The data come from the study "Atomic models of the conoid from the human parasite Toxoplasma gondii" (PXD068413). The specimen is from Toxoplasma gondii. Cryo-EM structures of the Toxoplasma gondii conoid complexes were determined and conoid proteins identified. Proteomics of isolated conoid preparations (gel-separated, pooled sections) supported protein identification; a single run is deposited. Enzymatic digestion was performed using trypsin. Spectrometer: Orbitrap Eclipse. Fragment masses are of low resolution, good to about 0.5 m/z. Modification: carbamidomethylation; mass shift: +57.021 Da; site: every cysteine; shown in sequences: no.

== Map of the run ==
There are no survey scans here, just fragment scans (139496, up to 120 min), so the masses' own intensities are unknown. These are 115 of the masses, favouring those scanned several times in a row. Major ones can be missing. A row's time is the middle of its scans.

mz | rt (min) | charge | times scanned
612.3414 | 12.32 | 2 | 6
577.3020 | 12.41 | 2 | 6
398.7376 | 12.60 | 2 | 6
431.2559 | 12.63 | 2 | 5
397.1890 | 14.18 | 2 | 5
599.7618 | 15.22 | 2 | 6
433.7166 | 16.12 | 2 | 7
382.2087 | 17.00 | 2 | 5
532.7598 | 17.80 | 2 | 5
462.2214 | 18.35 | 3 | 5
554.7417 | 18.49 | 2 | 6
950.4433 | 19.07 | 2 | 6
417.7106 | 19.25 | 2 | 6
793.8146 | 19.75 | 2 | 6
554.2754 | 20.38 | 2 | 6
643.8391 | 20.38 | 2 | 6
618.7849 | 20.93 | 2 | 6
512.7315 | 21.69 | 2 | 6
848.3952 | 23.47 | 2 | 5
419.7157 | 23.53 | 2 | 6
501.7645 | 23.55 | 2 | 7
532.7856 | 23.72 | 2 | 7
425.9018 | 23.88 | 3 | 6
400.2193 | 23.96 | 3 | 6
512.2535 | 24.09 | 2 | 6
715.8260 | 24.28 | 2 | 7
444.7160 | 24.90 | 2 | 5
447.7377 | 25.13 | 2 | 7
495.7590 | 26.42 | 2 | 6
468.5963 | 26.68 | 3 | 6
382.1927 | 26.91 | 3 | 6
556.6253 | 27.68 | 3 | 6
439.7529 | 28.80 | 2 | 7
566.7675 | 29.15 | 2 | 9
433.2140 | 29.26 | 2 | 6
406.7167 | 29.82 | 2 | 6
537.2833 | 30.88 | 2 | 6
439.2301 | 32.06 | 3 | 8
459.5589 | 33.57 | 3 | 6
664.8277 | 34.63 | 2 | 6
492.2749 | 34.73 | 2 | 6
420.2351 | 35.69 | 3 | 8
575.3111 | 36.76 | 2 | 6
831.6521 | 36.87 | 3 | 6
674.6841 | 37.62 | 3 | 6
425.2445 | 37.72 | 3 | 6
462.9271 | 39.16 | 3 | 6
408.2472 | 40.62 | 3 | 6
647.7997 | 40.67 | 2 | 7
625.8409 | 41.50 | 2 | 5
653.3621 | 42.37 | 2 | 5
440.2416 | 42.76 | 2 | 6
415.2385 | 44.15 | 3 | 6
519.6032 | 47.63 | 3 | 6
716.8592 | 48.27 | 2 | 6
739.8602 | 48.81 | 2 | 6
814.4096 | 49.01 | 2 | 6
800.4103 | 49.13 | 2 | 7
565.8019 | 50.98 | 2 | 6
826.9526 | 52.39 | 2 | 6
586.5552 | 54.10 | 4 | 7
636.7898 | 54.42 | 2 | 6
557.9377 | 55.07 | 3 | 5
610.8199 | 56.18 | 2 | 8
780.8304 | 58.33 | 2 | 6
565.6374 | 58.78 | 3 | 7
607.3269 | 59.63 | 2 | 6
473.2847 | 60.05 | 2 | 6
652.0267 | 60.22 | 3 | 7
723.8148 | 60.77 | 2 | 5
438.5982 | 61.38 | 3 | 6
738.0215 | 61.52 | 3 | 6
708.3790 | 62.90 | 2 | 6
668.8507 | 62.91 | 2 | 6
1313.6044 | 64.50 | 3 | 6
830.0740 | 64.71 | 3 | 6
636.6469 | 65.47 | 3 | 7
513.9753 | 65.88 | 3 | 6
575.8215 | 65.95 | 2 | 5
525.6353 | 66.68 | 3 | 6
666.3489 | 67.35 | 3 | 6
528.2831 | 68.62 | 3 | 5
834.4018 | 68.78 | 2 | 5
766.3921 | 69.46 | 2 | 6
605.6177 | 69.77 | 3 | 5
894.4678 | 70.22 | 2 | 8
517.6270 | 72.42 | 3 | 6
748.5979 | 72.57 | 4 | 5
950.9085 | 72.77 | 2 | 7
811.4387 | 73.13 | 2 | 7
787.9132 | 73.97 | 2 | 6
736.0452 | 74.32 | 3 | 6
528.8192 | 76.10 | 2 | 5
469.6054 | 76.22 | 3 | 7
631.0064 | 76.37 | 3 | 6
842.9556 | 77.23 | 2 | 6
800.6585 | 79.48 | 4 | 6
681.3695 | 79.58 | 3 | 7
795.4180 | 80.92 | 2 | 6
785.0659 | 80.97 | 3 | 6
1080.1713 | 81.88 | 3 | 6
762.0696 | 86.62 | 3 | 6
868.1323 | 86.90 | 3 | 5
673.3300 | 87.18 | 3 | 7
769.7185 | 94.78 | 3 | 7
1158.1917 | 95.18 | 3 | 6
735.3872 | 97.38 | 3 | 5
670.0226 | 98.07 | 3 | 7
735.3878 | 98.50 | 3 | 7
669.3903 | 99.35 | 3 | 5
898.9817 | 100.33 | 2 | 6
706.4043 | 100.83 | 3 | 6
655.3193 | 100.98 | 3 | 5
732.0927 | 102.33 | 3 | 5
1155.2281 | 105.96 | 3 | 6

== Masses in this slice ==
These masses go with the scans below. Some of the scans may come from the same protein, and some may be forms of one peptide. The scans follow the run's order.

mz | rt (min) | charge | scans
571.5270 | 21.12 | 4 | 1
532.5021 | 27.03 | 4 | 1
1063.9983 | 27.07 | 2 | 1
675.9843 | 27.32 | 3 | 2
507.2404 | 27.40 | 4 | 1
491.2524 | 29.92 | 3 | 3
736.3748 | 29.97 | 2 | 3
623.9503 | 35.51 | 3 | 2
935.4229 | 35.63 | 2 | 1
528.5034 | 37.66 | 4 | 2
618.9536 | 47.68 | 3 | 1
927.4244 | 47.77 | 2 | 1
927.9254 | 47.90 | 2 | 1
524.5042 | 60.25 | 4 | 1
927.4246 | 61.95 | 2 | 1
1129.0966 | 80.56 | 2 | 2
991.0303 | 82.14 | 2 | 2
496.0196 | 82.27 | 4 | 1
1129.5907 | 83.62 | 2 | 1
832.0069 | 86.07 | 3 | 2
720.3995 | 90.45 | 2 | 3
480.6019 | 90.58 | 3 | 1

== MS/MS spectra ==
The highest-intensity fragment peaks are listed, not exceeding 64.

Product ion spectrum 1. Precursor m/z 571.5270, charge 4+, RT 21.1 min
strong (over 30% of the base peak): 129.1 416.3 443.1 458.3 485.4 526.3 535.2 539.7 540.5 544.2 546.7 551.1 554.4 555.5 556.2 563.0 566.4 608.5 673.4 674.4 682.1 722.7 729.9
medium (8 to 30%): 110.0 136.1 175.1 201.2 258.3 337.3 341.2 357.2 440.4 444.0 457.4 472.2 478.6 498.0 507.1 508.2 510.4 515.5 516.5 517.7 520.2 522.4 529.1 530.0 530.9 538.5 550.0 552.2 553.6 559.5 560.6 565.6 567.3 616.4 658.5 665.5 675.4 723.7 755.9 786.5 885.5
Assigned peaks: [(175.1, "y1+"), (416.3, "y3+"), (515.5, "y4+"), (673.4, "y6+"), (535.2, "y9++"), (258.3, "b2+"), (786.5, "b7+"), (544.2, "b9++"), (608.5, "b10++"), (682.1, "b11++"), (554.4, "y5-H2O+"), (337.3, "b6++ or y6++"), (110.0, "imm. H"), (136.1, "imm. Y"), (674.4, "y6+ iso1")]
Best match: TREGNDLYHEM(+15.99)M(+15.99)TTGVIKR, probability 0.99
From: ATP synthase subunit beta (ATPB, A0A125YYY5)

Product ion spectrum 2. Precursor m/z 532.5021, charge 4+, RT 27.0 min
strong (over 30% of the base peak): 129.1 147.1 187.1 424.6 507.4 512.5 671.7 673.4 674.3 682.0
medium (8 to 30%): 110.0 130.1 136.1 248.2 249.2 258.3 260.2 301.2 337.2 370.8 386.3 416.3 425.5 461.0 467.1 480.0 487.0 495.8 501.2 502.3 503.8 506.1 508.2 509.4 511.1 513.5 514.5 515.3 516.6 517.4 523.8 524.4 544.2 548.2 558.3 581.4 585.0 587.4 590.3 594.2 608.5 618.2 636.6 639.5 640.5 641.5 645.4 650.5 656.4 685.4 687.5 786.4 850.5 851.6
Compared with scan 1, this peptide measures about 156.10 Da lighter. The peaks in common include that scan's b2+, b7+, b10++ and b11++. Moved by the same mass: scan 1's y3+ to 260.2 (y2+ here), y6+ to 517.4 (y5+ here).
Assigned peaks: [(147.1, "y1+"), (260.2, "y2+"), (416.3, "y4+"), (517.4, "y5+"), (671.7, "y11++"), (258.3, "b2+"), (558.3, "b5+"), (673.4, "b6+"), (337.2, "b6++"), (786.4, "b7+"), (608.5, "b10++"), (682.0, "b11++"), (129.1, "y1-H2O+"), (512.5, "y9-H2O++"), (110.0, "imm. H"), (136.1, "imm. Y"), (674.3, "b6+ iso1")]
Best match: TREGNDLYHEM(+15.99)M(+15.99)TTGVIK, probability 0.99
From: ATP synthase subunit beta (ATPB, A0A125YYY5)

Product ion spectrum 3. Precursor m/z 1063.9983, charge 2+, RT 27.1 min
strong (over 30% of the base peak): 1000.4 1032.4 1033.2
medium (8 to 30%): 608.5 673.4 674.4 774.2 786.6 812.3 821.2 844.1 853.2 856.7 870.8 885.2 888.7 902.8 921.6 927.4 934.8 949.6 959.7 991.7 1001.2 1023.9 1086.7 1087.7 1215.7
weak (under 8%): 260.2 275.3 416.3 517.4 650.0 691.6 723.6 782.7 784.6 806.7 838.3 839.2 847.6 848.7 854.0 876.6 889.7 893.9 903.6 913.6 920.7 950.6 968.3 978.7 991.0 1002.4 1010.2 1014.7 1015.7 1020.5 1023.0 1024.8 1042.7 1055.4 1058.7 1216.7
The same neutral mass as scan 2, in a different charge state and at about the same time. Recurring here: that scan's b6+, b7+, b10++, y2+ and y5+.
Assigned peaks: [(260.2, "y2+"), (517.4, "y5+"), (673.4, "b6+"), (786.6, "b7+"), (949.6, "b8+"), (1086.7, "b9+"), (1215.7, "b10+"), (608.5, "b10++"), (856.7, "b14++"), (885.2, "b15++"), (934.8, "b16++"), (921.6, "a8+"), (1058.7, "a9+"), (674.4, "b6+ iso1"), (950.6, "b8+ iso1"), (1087.7, "b9+ iso1"), (1216.7, "b10+ iso1")]
Best match: TREGNDLYHEM(+15.99)M(+15.99)TTGVIK, probability 0.99
From: ATP synthase subunit beta (ATPB, A0A125YYY5)

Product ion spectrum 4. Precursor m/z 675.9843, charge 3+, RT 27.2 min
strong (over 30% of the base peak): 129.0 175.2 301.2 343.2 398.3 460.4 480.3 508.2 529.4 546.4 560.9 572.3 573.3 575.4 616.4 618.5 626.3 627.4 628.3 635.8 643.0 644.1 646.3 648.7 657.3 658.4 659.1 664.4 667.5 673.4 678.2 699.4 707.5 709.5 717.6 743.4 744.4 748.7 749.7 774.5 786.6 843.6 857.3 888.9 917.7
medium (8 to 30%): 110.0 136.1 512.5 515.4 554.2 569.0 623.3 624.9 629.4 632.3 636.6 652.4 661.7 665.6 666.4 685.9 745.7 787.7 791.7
Relative to scan 1, the neutral mass is about 257.15 Da lighter. The peaks in common include that scan's y1+, y4+ and y6+.
Assigned peaks: [(175.2, "y1+"), (515.4, "y4+"), (572.3, "y5+"), (673.4, "y6+"), (774.5, "y7+"), (749.7, "y12++"), (301.2, "b3+"), (110.0, "imm. H"), (136.1, "imm. Y")]
Best match: EGNDLYHEM(+15.99)M(+15.99)TTGVIKR, probability 0.99
From: ATP synthase subunit beta (ATPB, A0A125YYY5)

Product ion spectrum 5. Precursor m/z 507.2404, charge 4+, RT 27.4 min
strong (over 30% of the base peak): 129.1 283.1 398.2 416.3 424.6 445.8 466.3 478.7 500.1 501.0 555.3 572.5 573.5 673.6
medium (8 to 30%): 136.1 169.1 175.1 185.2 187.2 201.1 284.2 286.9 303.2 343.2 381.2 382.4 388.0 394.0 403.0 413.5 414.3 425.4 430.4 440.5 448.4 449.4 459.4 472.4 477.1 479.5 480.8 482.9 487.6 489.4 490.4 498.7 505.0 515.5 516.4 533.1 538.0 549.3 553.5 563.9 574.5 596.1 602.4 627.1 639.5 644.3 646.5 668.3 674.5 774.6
Same neutral mass as scan 4, in a different charge state and at about the same time. The peaks in common include that scan's y1+, y4+, y5+, y6+ and y7+.
Assigned peaks: [(175.1, "y1+"), (303.2, "y2+"), (416.3, "y3+"), (515.5, "y4+"), (572.5, "y5+"), (673.6, "y6+"), (774.6, "y7+"), (445.8, "y11+++"), (500.1, "y12+++"), (187.2, "b2+"), (553.5, "b9++"), (283.1, "b3-H2O+"), (398.2, "b4-H2O+ or y3-H2O+"), (136.1, "imm. Y"), (573.5, "y5+ iso1"), (674.5, "y6+ iso1")]
Best match: EGNDLYHEM(+15.99)M(+15.99)TTGVIKR, probability 0.99
From: ATP synthase subunit beta (ATPB, A0A125YYY5)

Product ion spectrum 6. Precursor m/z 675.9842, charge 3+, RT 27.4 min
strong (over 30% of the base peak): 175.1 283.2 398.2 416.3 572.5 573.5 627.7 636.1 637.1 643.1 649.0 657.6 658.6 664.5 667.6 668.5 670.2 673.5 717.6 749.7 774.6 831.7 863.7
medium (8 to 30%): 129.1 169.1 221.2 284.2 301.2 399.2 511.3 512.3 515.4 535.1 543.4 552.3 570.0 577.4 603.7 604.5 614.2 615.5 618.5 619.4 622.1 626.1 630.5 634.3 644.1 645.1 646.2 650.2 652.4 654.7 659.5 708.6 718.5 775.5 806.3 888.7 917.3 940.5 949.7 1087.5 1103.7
Same precursor as scan 4 and at about the same time. The peaks in common include scan 4's b3+, y1+, y4+, y5+, y6+, y7+ and y12++.
Assigned peaks: [(175.1, "y1+"), (416.3, "y3+"), (515.4, "y4+"), (572.5, "y5+"), (673.5, "y6+"), (774.6, "y7+"), (535.1, "y9++"), (749.7, "y12++"), (863.7, "y14++"), (614.2, "y15+++"), (301.2, "b3+"), (169.1, "b2-H2O+"), (283.2, "b3-H2O+"), (398.2, "b4-H2O+"), (511.3, "b5-H2O+"), (1087.5, "b9-H2O+"), (806.3, "y13++ or b14++"), (670.2, "prec-H2O+++"), (573.5, "y5+ iso1"), (775.5, "y7+ iso1")]
Best match: EGNDLYHEM(+15.99)M(+15.99)TTGVIKR, probability 0.99
From: ATP synthase subunit beta (ATPB, A0A125YYY5)

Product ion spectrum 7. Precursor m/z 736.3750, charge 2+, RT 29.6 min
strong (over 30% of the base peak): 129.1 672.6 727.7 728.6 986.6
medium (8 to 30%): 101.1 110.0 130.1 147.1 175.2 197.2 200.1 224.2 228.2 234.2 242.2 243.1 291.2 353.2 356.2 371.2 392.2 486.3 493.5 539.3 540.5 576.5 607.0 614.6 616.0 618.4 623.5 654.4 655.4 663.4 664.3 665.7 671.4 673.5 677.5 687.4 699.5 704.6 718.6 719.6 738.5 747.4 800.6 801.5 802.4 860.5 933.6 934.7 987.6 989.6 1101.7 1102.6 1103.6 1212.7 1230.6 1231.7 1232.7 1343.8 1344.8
Assigned peaks: [(147.1, "y1+"), (234.2, "y2+"), (291.2, "y3+"), (392.2, "y4+"), (539.3, "y5+"), (654.4, "y6+"), (986.6, "y9+"), (1101.7, "y10+"), (1230.6, "y11+"), (616.0, "y11++"), (1343.8, "y12+"), (672.6, "y12++"), (242.2, "b2+"), (371.2, "b3+"), (486.3, "b4+"), (671.4, "b6+"), (933.6, "b8+"), (129.1, "y1-H2O+"), (1212.7, "y11-H2O+"), (224.2, "b2-H2O+"), (353.2, "b3-H2O+"), (101.1, "a1+"), (663.4, "b12++ or y12-H2O++"), (801.5, "y7+ or b7-NH3+"), (727.7, "prec-H2O++"), (540.5, "y5+ iso1"), (655.4, "y6+ iso1"), (934.7, "b8+ iso1"), (987.6, "y9+ iso1"), (1102.6, "y10+ iso1"), (1231.7, "y11+ iso1"), (1344.8, "y12+ iso1")]
Best match: KLEDGKFDFTGSK, probability 0.99
From: ATP synthase subunit beta (ATPB, A0A125YYY5)

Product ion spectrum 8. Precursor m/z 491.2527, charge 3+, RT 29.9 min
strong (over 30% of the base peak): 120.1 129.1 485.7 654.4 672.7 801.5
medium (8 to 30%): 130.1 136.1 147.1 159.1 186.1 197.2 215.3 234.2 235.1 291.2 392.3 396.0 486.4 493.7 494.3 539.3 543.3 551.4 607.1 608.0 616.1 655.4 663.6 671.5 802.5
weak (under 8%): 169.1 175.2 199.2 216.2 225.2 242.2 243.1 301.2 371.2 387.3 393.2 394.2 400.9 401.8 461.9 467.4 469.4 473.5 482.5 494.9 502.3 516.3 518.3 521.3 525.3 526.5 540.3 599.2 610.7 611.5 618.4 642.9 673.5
Same neutral mass as scan 7, in a different charge state and at about the same time. Recurring here: that scan's y1+, y2+, y3+, y4+, y5+, y6+, y11++ and y12++.
Assigned peaks: [(147.1, "y1+"), (234.2, "y2+"), (291.2, "y3+"), (392.3, "y4+"), (539.3, "y5+"), (654.4, "y6+"), (801.5, "y7+"), (493.7, "y9++"), (551.4, "y10++"), (616.1, "y11++"), (672.7, "y12++"), (371.2, "b3+"), (186.1, "b3++"), (486.4, "b4+"), (543.3, "b5+"), (671.5, "b6+"), (467.4, "b8++"), (129.1, "y1-H2O+"), (521.3, "y5-H2O+"), (607.1, "y11-H2O++"), (469.4, "b4-NH3+"), (525.3, "b5-H2O+"), (663.6, "b12++ or y12-H2O++"), (485.7, "prec-H2O+++"), (120.1, "imm. F"), (393.2, "y4+ iso1"), (540.3, "y5+ iso1"), (655.4, "y6+ iso1"), (802.5, "y7+ iso1")]
Best match: KLEDGKFDFTGSK, probability 0.99
From: ATP synthase subunit beta (ATPB, A0A125YYY5)

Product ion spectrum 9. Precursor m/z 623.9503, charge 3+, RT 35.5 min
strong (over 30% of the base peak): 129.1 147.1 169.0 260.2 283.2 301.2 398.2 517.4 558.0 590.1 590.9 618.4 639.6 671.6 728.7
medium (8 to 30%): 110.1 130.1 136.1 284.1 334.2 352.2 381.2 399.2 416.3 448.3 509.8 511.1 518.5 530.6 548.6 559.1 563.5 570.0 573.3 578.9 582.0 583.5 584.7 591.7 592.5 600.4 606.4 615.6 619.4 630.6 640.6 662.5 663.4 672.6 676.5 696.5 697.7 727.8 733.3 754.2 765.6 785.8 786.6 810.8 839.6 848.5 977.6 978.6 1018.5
Relative to scan 6, this peptide measures about 156.10 Da lighter. The peaks in common include scan 6's b3+. Moved by the same mass, divided by the ion's charge: scan 6's y3+ to 260.2 (y2+ here), y5+ to 416.3 (y4+ here), y6+ to 517.4 (y5+ here), y7+ to 618.4 (y6+ here), y12++ to 671.6 (y11++ here).
Assigned peaks: [(147.1, "y1+"), (260.2, "y2+"), (416.3, "y4+"), (517.4, "y5+"), (618.4, "y6+"), (590.1, "y10++"), (671.6, "y11++"), (301.2, "b3+"), (129.1, "y1-H2O+"), (600.4, "y6-H2O+"), (283.2, "b3-H2O+"), (398.2, "b4-H2O+"), (727.8, "b12++ or y12++"), (110.1, "imm. H"), (136.1, "imm. Y")]
Best match: EGNDLYHEM(+15.99)M(+15.99)TTGVIK, probability 0.99
From: ATP synthase subunit beta (ATPB, A0A125YYY5)

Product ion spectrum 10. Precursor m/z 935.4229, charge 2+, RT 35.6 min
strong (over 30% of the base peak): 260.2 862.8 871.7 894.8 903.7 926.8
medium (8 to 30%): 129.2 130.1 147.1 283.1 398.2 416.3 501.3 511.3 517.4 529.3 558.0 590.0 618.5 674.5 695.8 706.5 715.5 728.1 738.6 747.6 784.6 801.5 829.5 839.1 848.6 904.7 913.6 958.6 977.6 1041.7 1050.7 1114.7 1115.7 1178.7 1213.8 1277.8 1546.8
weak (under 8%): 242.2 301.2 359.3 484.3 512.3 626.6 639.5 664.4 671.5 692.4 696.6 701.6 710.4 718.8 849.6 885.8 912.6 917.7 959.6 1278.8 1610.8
The same neutral mass as scan 9, at another charge and at about the same time. Shared peaks include that scan's b3+, y1+, y2+, y5+, y6+, y10++ and y11++.
Assigned peaks: [(147.1, "y1+"), (260.2, "y2+"), (359.3, "y3+"), (517.4, "y5+"), (618.5, "y6+"), (912.6, "y8+"), (1041.7, "y9+"), (1178.7, "y10+"), (590.0, "y10++"), (671.5, "y11++"), (301.2, "b3+"), (416.3, "b4+"), (529.3, "b5+"), (692.4, "b6+"), (829.5, "b7+"), (958.6, "b8+"), (1610.8, "b14+"), (862.8, "b15++"), (129.2, "y1-H2O+"), (242.2, "y2-H2O+"), (747.6, "y7-H2O+"), (283.1, "b3-H2O+"), (398.2, "b4-H2O+"), (511.3, "b5-H2O+"), (674.5, "b6-H2O+"), (501.3, "a5+"), (664.4, "a6+"), (801.5, "a7+"), (728.1, "y12++ or b12++"), (926.8, "prec-H2O++"), (959.6, "b8+ iso1")]
Best match: EGNDLYHEM(+15.99)M(+15.99)TTGVIK, probability 0.99
From: ATP synthase subunit beta (ATPB, A0A125YYY5)

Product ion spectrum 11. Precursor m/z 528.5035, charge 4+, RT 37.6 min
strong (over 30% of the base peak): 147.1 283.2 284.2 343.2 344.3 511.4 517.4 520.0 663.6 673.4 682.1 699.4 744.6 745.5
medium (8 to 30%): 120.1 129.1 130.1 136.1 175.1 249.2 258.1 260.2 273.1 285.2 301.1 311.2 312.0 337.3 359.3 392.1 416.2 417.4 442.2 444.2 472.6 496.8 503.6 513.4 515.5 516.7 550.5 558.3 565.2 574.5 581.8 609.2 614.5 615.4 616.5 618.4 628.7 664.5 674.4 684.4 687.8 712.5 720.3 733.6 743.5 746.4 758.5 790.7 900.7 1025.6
Compared with scan 2, this peptide measures about 15.99 Da lighter. Recurring here: scan 2's b5+, b6+, b6++, b11++, y1+, y2+, y4+ and y5+. Moved by the same mass, divided by the ion's charge: that scan's y11++ to 663.6.
Assigned peaks: [(147.1, "y1+"), (260.2, "y2+"), (359.3, "y3+"), (416.2, "y4+"), (517.4, "y5+"), (618.4, "y6+"), (1025.6, "y9+"), (513.4, "y9++"), (581.8, "y10++"), (663.6, "y11++"), (258.1, "b2+"), (444.2, "b4+"), (558.3, "b5+"), (673.4, "b6+"), (337.3, "b6++"), (682.1, "b11++"), (129.1, "y1-H2O+"), (136.1, "imm. Y"), (674.4, "b6+ iso1")]
Best match: TREGNDLYHEM(+15.99)MTTGVIK, probability 0.75; alternatively TREGNDLYHEMM(+15.99)TTGVIK, probability 0.20
The fragments leave the site open.
From: ATP synthase subunit beta (ATPB, A0A125YYY5)

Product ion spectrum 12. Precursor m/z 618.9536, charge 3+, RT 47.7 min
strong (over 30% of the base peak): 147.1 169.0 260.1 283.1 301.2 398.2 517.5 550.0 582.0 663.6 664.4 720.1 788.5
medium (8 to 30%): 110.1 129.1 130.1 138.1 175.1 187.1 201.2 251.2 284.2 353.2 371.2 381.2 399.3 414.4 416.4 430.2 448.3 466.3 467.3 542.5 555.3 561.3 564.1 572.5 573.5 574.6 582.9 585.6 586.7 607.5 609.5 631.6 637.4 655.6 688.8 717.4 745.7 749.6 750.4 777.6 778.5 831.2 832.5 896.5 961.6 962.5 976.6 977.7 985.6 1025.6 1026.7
Assigned peaks: [(147.1, "y1+"), (260.1, "y2+"), (416.4, "y4+"), (517.5, "y5+"), (749.6, "y7+"), (896.5, "y8+"), (1025.6, "y9+"), (582.0, "y10++"), (663.6, "y11++"), (777.6, "y13++"), (187.1, "b2+"), (301.2, "b3+"), (129.1, "y1-H2O+"), (130.1, "y1-NH3+"), (283.1, "b3-H2O+"), (398.2, "b4-H2O+ or y4-H2O+"), (720.1, "y12++ or b12++"), (110.1, "imm. H")]
Best match: EGNDLYHEM(+15.99)MTTGVIK as its M+1 isotope, probability 0.75; alternatively EGNDLYHEMM(+15.99)TTGVIK as its M+1 isotope, probability 0.20
The fragments leave the site open.
From: ATP synthase subunit beta (ATPB, A0A125YYY5)

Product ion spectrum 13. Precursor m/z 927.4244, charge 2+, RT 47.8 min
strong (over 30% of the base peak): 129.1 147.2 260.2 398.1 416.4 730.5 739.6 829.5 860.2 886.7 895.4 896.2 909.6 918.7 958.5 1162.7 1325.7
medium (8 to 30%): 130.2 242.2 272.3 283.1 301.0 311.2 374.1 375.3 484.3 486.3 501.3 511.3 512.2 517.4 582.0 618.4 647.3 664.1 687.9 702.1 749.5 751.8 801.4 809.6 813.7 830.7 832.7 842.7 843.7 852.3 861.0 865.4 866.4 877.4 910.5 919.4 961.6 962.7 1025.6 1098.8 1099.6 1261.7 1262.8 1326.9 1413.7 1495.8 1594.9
Relative to scan 9, the neutral mass is about 15.99 Da lighter. Recurring here: that scan's b3+, y1+, y2+, y5+ and y6+. Shifted by that mass, divided by the ion's charge: scan 9's y10++ to 582.0.
Assigned peaks: [(147.2, "y1+"), (260.2, "y2+"), (517.4, "y5+"), (618.4, "y6+"), (749.5, "y7+"), (1025.6, "y9+"), (1162.7, "y10+"), (582.0, "y10++"), (1325.7, "y11+"), (301.0, "b3+"), (829.5, "b7+"), (958.5, "b8+"), (1495.8, "b13+"), (1594.9, "b14+"), (129.1, "y1-H2O+"), (242.2, "y2-H2O+"), (283.1, "b3-H2O+"), (398.1, "b4-H2O+"), (511.3, "b5-H2O+"), (501.3, "a5+"), (801.4, "a7+"), (416.4, "y4+ or b4+"), (918.7, "prec-H2O++"), (1326.9, "y11+ iso1")]
Best match: EGNDLYHEM(+15.99)MTTGVIK, probability 0.80; alternatively EGNDLYHEMM(+15.99)TTGVIK, probability 0.15
The fragments leave the site open.
From: ATP synthase subunit beta (ATPB, A0A125YYY5)

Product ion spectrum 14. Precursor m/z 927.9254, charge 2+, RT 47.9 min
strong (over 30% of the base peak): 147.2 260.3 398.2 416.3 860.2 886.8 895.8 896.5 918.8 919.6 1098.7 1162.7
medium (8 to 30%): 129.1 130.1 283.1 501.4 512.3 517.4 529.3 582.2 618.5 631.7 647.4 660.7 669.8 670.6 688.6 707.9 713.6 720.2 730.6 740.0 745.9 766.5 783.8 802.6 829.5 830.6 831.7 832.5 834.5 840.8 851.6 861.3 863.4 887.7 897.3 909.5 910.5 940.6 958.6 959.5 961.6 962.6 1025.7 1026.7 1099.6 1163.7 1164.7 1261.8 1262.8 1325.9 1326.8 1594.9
Assigned peaks: [(147.2, "y1+"), (260.3, "y2+"), (416.3, "y4+"), (517.4, "y5+"), (618.5, "y6+"), (896.5, "y8+"), (1025.7, "y9+"), (1162.7, "y10+"), (834.5, "y14++"), (529.3, "b5+"), (829.5, "b7+"), (958.6, "b8+"), (1594.9, "b14+"), (129.1, "y1-H2O+"), (130.1, "y1-NH3+"), (283.1, "b3-H2O+"), (398.2, "b4-H2O+"), (512.3, "b5-NH3+"), (501.4, "a5+"), (720.2, "y12++ or b12++"), (918.8, "prec-H2O++"), (830.6, "b7+ iso1"), (1163.7, "y10+ iso1")]
Best match: EGNDLYHEMM(+15.99)TTGVIK as its M+1 isotope, probability 0.55; alternatively EGNDLYHEM(+15.99)MTTGVIK as its M+1 isotope, probability 0.45
The fragments leave the site open.
From: ATP synthase subunit beta (ATPB, A0A125YYY5)

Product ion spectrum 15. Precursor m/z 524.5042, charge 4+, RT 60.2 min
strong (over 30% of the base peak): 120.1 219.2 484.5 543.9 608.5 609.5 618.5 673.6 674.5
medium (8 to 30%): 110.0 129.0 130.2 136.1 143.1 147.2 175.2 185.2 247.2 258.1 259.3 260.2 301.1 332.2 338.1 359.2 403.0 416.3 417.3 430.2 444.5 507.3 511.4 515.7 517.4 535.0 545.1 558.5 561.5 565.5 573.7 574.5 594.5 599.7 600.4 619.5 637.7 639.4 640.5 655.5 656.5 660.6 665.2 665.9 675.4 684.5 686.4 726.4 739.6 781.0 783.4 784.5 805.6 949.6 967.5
Relative to scan 2, this peptide measures about 31.99 Da lighter. The peaks in common include scan 2's b2+, b10++, y1+, y2+, y4+ and y5+. Moved by the same mass, divided by the ion's charge: scan 2's y11++ to 655.5.
Assigned peaks: [(147.2, "y1+"), (260.2, "y2+"), (416.3, "y4+"), (517.4, "y5+"), (259.3, "y5++"), (618.5, "y6+"), (655.5, "y11++"), (258.1, "b2+"), (543.9, "b9++"), (608.5, "b10++"), (673.6, "b11++"), (739.6, "b12++"), (600.4, "y6-H2O+"), (781.0, "b13-H2O++"), (359.2, "y3+ or a3+"), (110.0, "imm. H"), (136.1, "imm. Y"), (619.5, "y6+ iso1")]
Best match: TREGNDLYHEMMTTGVIK, probability 0.99
From: ATP synthase subunit beta (ATPB, A0A125YYY5)

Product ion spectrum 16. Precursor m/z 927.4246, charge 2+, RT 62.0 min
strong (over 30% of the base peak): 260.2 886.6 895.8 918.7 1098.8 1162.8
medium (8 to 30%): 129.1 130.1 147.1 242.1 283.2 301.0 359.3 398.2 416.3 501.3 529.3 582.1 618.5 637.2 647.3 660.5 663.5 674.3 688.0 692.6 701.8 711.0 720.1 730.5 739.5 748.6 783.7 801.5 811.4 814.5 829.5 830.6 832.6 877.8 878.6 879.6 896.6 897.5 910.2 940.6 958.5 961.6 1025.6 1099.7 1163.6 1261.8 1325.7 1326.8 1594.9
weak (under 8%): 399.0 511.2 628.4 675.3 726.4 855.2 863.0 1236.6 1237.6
Relative to scan 9, the neutral mass is about 15.99 Da lighter. Shared peaks include scan 9's y1+, y2+ and y6+. Moved by the same mass, divided by the ion's charge: scan 9's y10++ to 582.1, y11++ to 663.5.
Assigned peaks: [(147.1, "y1+"), (260.2, "y2+"), (359.3, "y3+"), (618.5, "y6+"), (1025.6, "y9+"), (1162.8, "y10+"), (582.1, "y10++"), (1325.7, "y11+"), (663.5, "y11++"), (863.0, "y15++"), (529.3, "b5+"), (829.5, "b7+"), (958.5, "b8+"), (1236.6, "b10+"), (879.6, "y8-NH3+"), (283.2, "b3-H2O+"), (398.2, "b4-H2O+"), (511.2, "b5-H2O+"), (674.3, "b6-H2O+"), (811.4, "b7-H2O+"), (940.6, "b8-H2O+"), (501.3, "a5+"), (801.5, "a7+"), (416.3, "b4+ or y4+"), (711.0, "y12-H2O++ or b12-H2O++"), (720.1, "y12++ or b12++"), (748.6, "b13++ or y7-NH3+"), (918.7, "prec-H2O++"), (399.0, "b4-H2O+ iso1"), (830.6, "b7+ iso1"), (1163.6, "y10+ iso1"), (1326.8, "y11+ iso1")]
Best match: EGNDLYHEMM(+15.99)TTGVIK, probability 0.55; alternatively EGNDLYHEM(+15.99)MTTGVIK, probability 0.45
The fragments leave the site open.
From: ATP synthase subunit beta (ATPB, A0A125YYY5)

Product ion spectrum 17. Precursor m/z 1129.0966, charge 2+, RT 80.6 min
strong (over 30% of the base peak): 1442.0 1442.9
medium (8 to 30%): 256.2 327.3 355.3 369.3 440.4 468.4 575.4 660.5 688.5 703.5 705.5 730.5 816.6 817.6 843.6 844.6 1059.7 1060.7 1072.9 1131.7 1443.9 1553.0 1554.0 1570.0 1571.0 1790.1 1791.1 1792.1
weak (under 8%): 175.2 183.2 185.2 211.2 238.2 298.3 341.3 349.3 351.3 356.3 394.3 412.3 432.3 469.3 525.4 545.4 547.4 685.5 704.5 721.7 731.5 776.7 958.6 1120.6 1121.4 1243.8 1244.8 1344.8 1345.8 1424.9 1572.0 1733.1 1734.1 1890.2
Assigned peaks: [(175.2, "y1+"), (432.3, "y3+"), (545.4, "y4+"), (730.5, "y6+"), (843.6, "y7+"), (958.6, "y8+"), (1059.7, "y9+"), (1243.8, "y11+"), (1344.8, "y12+"), (1442.0, "y13+"), (721.7, "y13++"), (1570.0, "y14+"), (1733.1, "y15+"), (1790.1, "y16+"), (1072.9, "y20++"), (211.2, "b2+"), (298.3, "b3+"), (369.3, "b4+"), (468.4, "b5+"), (525.4, "b6+"), (688.5, "b7+"), (816.6, "b8+"), (1424.9, "y13-NH3+"), (1553.0, "y14-NH3+"), (776.7, "y14-H2O++"), (351.3, "b4-H2O+"), (183.2, "a2+"), (341.3, "a4+"), (440.4, "a5+"), (660.5, "a7+"), (469.3, "b5+ iso1"), (731.5, "y6+ iso1"), (817.6, "b8+ iso1"), (844.6, "y7+ iso1"), (1060.7, "y9+ iso1"), (1244.8, "y11+ iso1"), (1345.8, "y12+ iso1"), (1442.9, "y13+ iso1"), (1554.0, "y14-NH3+ iso1"), (1571.0, "y14+ iso1"), (1734.1, "y15+ iso1"), (1791.1, "y16+ iso1")]
Best match: IPSAVGYQPTLATDLGQLQER, probability 0.99
From: ATP synthase subunit beta (ATPB, A0A125YYY5)

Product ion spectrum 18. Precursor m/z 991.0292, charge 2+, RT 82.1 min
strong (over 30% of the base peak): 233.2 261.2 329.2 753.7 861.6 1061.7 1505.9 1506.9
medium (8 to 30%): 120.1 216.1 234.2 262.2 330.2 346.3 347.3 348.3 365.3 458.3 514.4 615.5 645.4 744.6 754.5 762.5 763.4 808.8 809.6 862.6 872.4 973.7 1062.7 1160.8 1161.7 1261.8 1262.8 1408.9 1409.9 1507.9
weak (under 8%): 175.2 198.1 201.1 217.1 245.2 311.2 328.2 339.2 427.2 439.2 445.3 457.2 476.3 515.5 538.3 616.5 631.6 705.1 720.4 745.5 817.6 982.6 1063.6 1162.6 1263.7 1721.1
Assigned peaks: [(175.2, "y1+"), (329.2, "y3+"), (514.4, "y5+"), (615.5, "y6+"), (762.5, "y7+"), (861.6, "y8+"), (1061.7, "y10+"), (1160.8, "y11+"), (1261.8, "y12+"), (631.6, "y12++"), (1408.9, "y13+"), (705.1, "y13++"), (1505.9, "y14+"), (753.7, "y14++"), (817.6, "y15++"), (1721.1, "y16+"), (261.2, "b2+"), (348.3, "b3+"), (476.3, "b4+"), (720.4, "b6+"), (311.2, "y3-H2O+"), (458.3, "b4-H2O+"), (1506.9, "b14-H2O+"), (233.2, "a2+"), (744.6, "y14-H2O++ or y7-H2O+"), (973.7, "b9-H2O+ or y9-NH3+"), (515.5, "y5+ iso1"), (616.5, "y6+ iso1"), (763.4, "y7+ iso1"), (862.6, "y8+ iso1"), (1062.7, "y10+ iso1"), (1161.7, "y11+ iso1"), (1262.8, "y12+ iso1"), (1409.9, "y13+ iso1"), (1507.9, "b14-H2O+ iso1")]
Best match: FLSQPFTVAEVFTGKPGR, probability 0.99
From: ATP synthase subunit beta (ATPB, A0A125YYY5)

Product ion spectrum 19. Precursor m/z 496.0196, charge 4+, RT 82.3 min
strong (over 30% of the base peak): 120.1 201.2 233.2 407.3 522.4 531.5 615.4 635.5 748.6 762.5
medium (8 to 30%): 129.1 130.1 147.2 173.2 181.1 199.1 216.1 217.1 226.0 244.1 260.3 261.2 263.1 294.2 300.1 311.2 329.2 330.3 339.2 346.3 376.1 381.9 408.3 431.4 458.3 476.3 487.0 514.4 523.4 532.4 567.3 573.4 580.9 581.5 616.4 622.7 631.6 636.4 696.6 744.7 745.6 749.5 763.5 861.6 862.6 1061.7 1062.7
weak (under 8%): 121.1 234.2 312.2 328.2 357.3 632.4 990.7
Same neutral mass as scan 18, in a different charge state and at about the same time. Shared peaks include scan 18's b4+, y3+, y5+, y6+, y7+, y8+, y10+ and y12++.
Assigned peaks: [(329.2, "y3+"), (514.4, "y5+"), (615.4, "y6+"), (762.5, "y7+"), (861.6, "y8+"), (431.4, "y8++"), (990.7, "y9+"), (1061.7, "y10+"), (531.5, "y10++"), (580.9, "y11++"), (631.6, "y12++"), (261.2, "b2+"), (476.3, "b4+"), (573.4, "b5+"), (522.4, "y10-H2O++"), (458.3, "b4-H2O+"), (233.2, "a2+"), (120.1, "imm. F"), (616.4, "y6+ iso1"), (763.5, "y7+ iso1"), (1062.7, "y10+ iso1")]
Best match: FLSQPFTVAEVFTGKPGR, probability 0.99
From: ATP synthase subunit beta (ATPB, A0A125YYY5)

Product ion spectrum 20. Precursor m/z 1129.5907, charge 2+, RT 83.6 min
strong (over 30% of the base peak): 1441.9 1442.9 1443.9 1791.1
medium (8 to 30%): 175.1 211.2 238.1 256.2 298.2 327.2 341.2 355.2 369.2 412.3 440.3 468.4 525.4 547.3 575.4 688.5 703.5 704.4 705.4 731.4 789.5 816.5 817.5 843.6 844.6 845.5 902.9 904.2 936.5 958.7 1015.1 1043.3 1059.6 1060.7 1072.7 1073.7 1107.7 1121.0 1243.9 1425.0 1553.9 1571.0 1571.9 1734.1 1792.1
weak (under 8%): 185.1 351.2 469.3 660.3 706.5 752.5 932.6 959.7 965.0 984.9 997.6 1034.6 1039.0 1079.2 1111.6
Assigned peaks: [(175.1, "y1+"), (731.4, "y6+"), (844.6, "y7+"), (1060.7, "y9+"), (1442.9, "y13+"), (1571.0, "y14+"), (1734.1, "y15+"), (1791.1, "y16+"), (211.2, "b2+"), (298.2, "b3+"), (369.2, "b4+"), (468.4, "b5+"), (525.4, "b6+"), (688.5, "b7+"), (816.5, "b8+"), (1553.9, "y14-NH3+"), (351.2, "b4-H2O+"), (997.6, "b10-NH3+"), (341.2, "a4+"), (660.3, "a7+"), (1121.0, "prec-H2O++"), (469.3, "b5+ iso1"), (845.5, "y7+ iso1"), (1443.9, "y13+ iso1"), (1571.9, "y14+ iso1"), (1792.1, "y16+ iso1")]
Best match: IPSAVGYQPTLATDLGQLQ(+0.98)ER, probability 0.45; alternatively IPSAVGYQPTLATDLGQ(+0.98)LQER, probability 0.35; alternatively IPSAVGYQ(+0.98)PTLATDLGQLQER, probability 0.10
The fragments leave the site open.
From: ATP synthase subunit beta (ATPB, A0A125YYY5)

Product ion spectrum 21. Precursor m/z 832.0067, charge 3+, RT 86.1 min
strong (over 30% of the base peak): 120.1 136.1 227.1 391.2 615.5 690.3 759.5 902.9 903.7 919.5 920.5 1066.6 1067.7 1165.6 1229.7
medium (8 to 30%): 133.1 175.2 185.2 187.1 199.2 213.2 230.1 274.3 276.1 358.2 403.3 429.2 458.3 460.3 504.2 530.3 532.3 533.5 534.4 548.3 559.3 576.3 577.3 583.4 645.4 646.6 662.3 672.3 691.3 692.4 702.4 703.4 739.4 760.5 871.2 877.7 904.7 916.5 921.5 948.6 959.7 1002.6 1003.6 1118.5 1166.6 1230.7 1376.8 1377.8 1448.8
Assigned peaks: [(175.2, "y1+"), (274.3, "y2+"), (403.3, "y3+"), (532.3, "y4+"), (645.4, "y5+"), (702.4, "y6+"), (759.5, "y7+"), (919.5, "y8+"), (460.3, "y8++"), (1066.6, "y9+"), (1229.7, "y10+"), (615.5, "y10++"), (1376.8, "y11+"), (902.9, "y15++"), (959.7, "y16++"), (187.1, "b2+"), (690.3, "b6+"), (1118.5, "b10+"), (672.3, "b6-H2O+"), (662.3, "a6+"), (916.5, "b8+ or b16-H2O++"), (120.1, "imm. F"), (136.1, "imm. Y"), (691.3, "b6+ iso1"), (703.4, "y6+ iso1"), (760.5, "y7+ iso1"), (920.5, "y8+ iso1"), (1067.7, "y9+ iso1"), (1230.7, "y10+ iso1"), (1377.8, "y11+ iso1")]
Best match: GECDDLPEMAFYM(+15.99)CGGLEEVR, probability 0.99
From: ATP synthase subunit beta (ATPB, A0A125YYY5)

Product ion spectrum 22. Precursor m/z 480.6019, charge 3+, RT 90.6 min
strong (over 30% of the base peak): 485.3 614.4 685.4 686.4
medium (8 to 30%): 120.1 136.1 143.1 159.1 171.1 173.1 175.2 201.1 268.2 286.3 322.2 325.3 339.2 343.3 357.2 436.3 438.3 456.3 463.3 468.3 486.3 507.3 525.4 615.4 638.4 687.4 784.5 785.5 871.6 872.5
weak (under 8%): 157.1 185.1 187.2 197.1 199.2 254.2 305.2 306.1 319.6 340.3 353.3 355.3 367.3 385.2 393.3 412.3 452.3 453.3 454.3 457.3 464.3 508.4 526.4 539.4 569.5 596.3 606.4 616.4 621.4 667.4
Assigned peaks: [(175.2, "y1+"), (322.2, "y2+"), (485.3, "y3+"), (614.4, "y4+"), (685.4, "y5+"), (343.3, "y5++"), (784.5, "y6+"), (871.6, "y7+"), (436.3, "y7++"), (171.1, "b2+"), (385.2, "b4+"), (456.3, "b5+"), (569.5, "b6+"), (157.1, "y1-H2O+"), (305.2, "y2-NH3+"), (468.3, "y3-NH3+"), (596.3, "y4-H2O+"), (667.4, "y5-H2O+"), (367.3, "b4-H2O+"), (438.3, "b5-H2O+"), (638.4, "b7-H2O+"), (120.1, "imm. F"), (136.1, "imm. Y"), (457.3, "b5+ iso1"), (615.4, "y4+ iso1"), (686.4, "y5+ iso1"), (785.5, "y6+ iso1"), (872.5, "y7+ iso1")]
Best match: VALTALSVAEYFR, probability 0.99
From: ATP synthase subunit beta (ATPB, A0A125YYY5)

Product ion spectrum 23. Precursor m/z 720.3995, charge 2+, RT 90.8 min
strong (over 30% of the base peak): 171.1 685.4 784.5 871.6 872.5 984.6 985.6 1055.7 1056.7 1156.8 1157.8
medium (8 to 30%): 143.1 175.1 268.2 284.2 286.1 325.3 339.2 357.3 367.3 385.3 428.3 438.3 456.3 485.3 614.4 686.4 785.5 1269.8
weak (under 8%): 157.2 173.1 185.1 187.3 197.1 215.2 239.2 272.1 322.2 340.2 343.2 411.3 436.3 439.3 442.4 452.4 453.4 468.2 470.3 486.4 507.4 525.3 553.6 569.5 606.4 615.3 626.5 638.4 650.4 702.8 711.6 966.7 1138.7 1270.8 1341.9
The same neutral mass as scan 22, at another charge and at about the same time. Recurring here: that scan's y1+, y2+, y3+, y4+, y5+, y6+, y7+ and y7++.
Assigned peaks: [(175.1, "y1+"), (322.2, "y2+"), (485.3, "y3+"), (614.4, "y4+"), (685.4, "y5+"), (784.5, "y6+"), (871.6, "y7+"), (436.3, "y7++"), (984.6, "y8+"), (1055.7, "y9+"), (1156.8, "y10+"), (1269.8, "y11+"), (171.1, "b2+"), (284.2, "b3+"), (385.3, "b4+"), (456.3, "b5+"), (569.5, "b6+"), (157.2, "y1-H2O+"), (468.2, "y3-NH3+"), (966.7, "y8-H2O+"), (1138.7, "y10-H2O+"), (367.3, "b4-H2O+"), (438.3, "b5-H2O+"), (638.4, "b7-H2O+"), (143.1, "a2+"), (357.3, "a4+"), (428.3, "a5+"), (711.6, "prec-H2O++"), (439.3, "b5-H2O+ iso1"), (486.4, "y3+ iso1"), (615.3, "y4+ iso1"), (686.4, "y5+ iso1"), (785.5, "y6+ iso1"), (872.5, "y7+ iso1"), (985.6, "y8+ iso1"), (1056.7, "y9+ iso1"), (1157.8, "y10+ iso1"), (1270.8, "y11+ iso1")]
Best match: VALTALSVAEYFR, probability 0.99
From: ATP synthase subunit beta (ATPB, A0A125YYY5)

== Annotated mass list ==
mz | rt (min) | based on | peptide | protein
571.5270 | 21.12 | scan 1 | TREGNDLYHEM(+15.99)M(+15.99)TTGVIKR | ATPB
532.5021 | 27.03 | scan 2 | TREGNDLYHEM(+15.99)M(+15.99)TTGVIK | ATPB
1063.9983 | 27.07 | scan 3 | TREGNDLYHEM(+15.99)M(+15.99)TTGVIK | ATPB
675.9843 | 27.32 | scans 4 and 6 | EGNDLYHEM(+15.99)M(+15.99)TTGVIKR | ATPB
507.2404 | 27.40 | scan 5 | EGNDLYHEM(+15.99)M(+15.99)TTGVIKR | ATPB
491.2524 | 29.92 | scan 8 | KLEDGKFDFTGSK | ATPB
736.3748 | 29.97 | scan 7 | KLEDGKFDFTGSK | ATPB
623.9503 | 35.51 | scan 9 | EGNDLYHEM(+15.99)M(+15.99)TTGVIK | ATPB
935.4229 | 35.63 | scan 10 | EGNDLYHEM(+15.99)M(+15.99)TTGVIK | ATPB
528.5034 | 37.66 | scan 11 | TREGNDLYHEM(+15.99)MTTGVIK (site uncertain) | ATPB
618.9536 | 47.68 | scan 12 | EGNDLYHEM(+15.99)MTTGVIK as its M+1 isotope (site uncertain) | ATPB
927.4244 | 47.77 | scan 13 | EGNDLYHEM(+15.99)MTTGVIK (site uncertain) | ATPB
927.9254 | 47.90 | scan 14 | EGNDLYHEMM(+15.99)TTGVIK as its M+1 isotope (site uncertain) | ATPB
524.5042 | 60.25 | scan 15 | TREGNDLYHEMMTTGVIK | ATPB
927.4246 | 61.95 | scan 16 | EGNDLYHEMM(+15.99)TTGVIK (site uncertain) | ATPB
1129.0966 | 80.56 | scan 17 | IPSAVGYQPTLATDLGQLQER | ATPB
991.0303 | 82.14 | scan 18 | FLSQPFTVAEVFTGKPGR | ATPB
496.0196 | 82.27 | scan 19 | FLSQPFTVAEVFTGKPGR | ATPB
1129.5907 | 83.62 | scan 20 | IPSAVGYQPTLATDLGQLQ(+0.98)ER (site uncertain) | ATPB
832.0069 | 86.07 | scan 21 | GECDDLPEMAFYM(+15.99)CGGLEEVR | ATPB
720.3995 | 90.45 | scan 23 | VALTALSVAEYFR | ATPB
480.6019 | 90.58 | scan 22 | VALTALSVAEYFR | ATPB

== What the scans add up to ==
- Scans 1, 2, 3, 4, 5, 6, 7, 8, 9, 10, 11, 12, 13, 14, 15, 16, 17, 18, 19, 20, 21, 22 and 23: 9 peptides of ATP synthase subunit beta (ATPB, A0A125YYY5). These scans cover residues 261-279, 281-293, 311-323, 354-374, 492-509 and 526-546 of its 560 residues.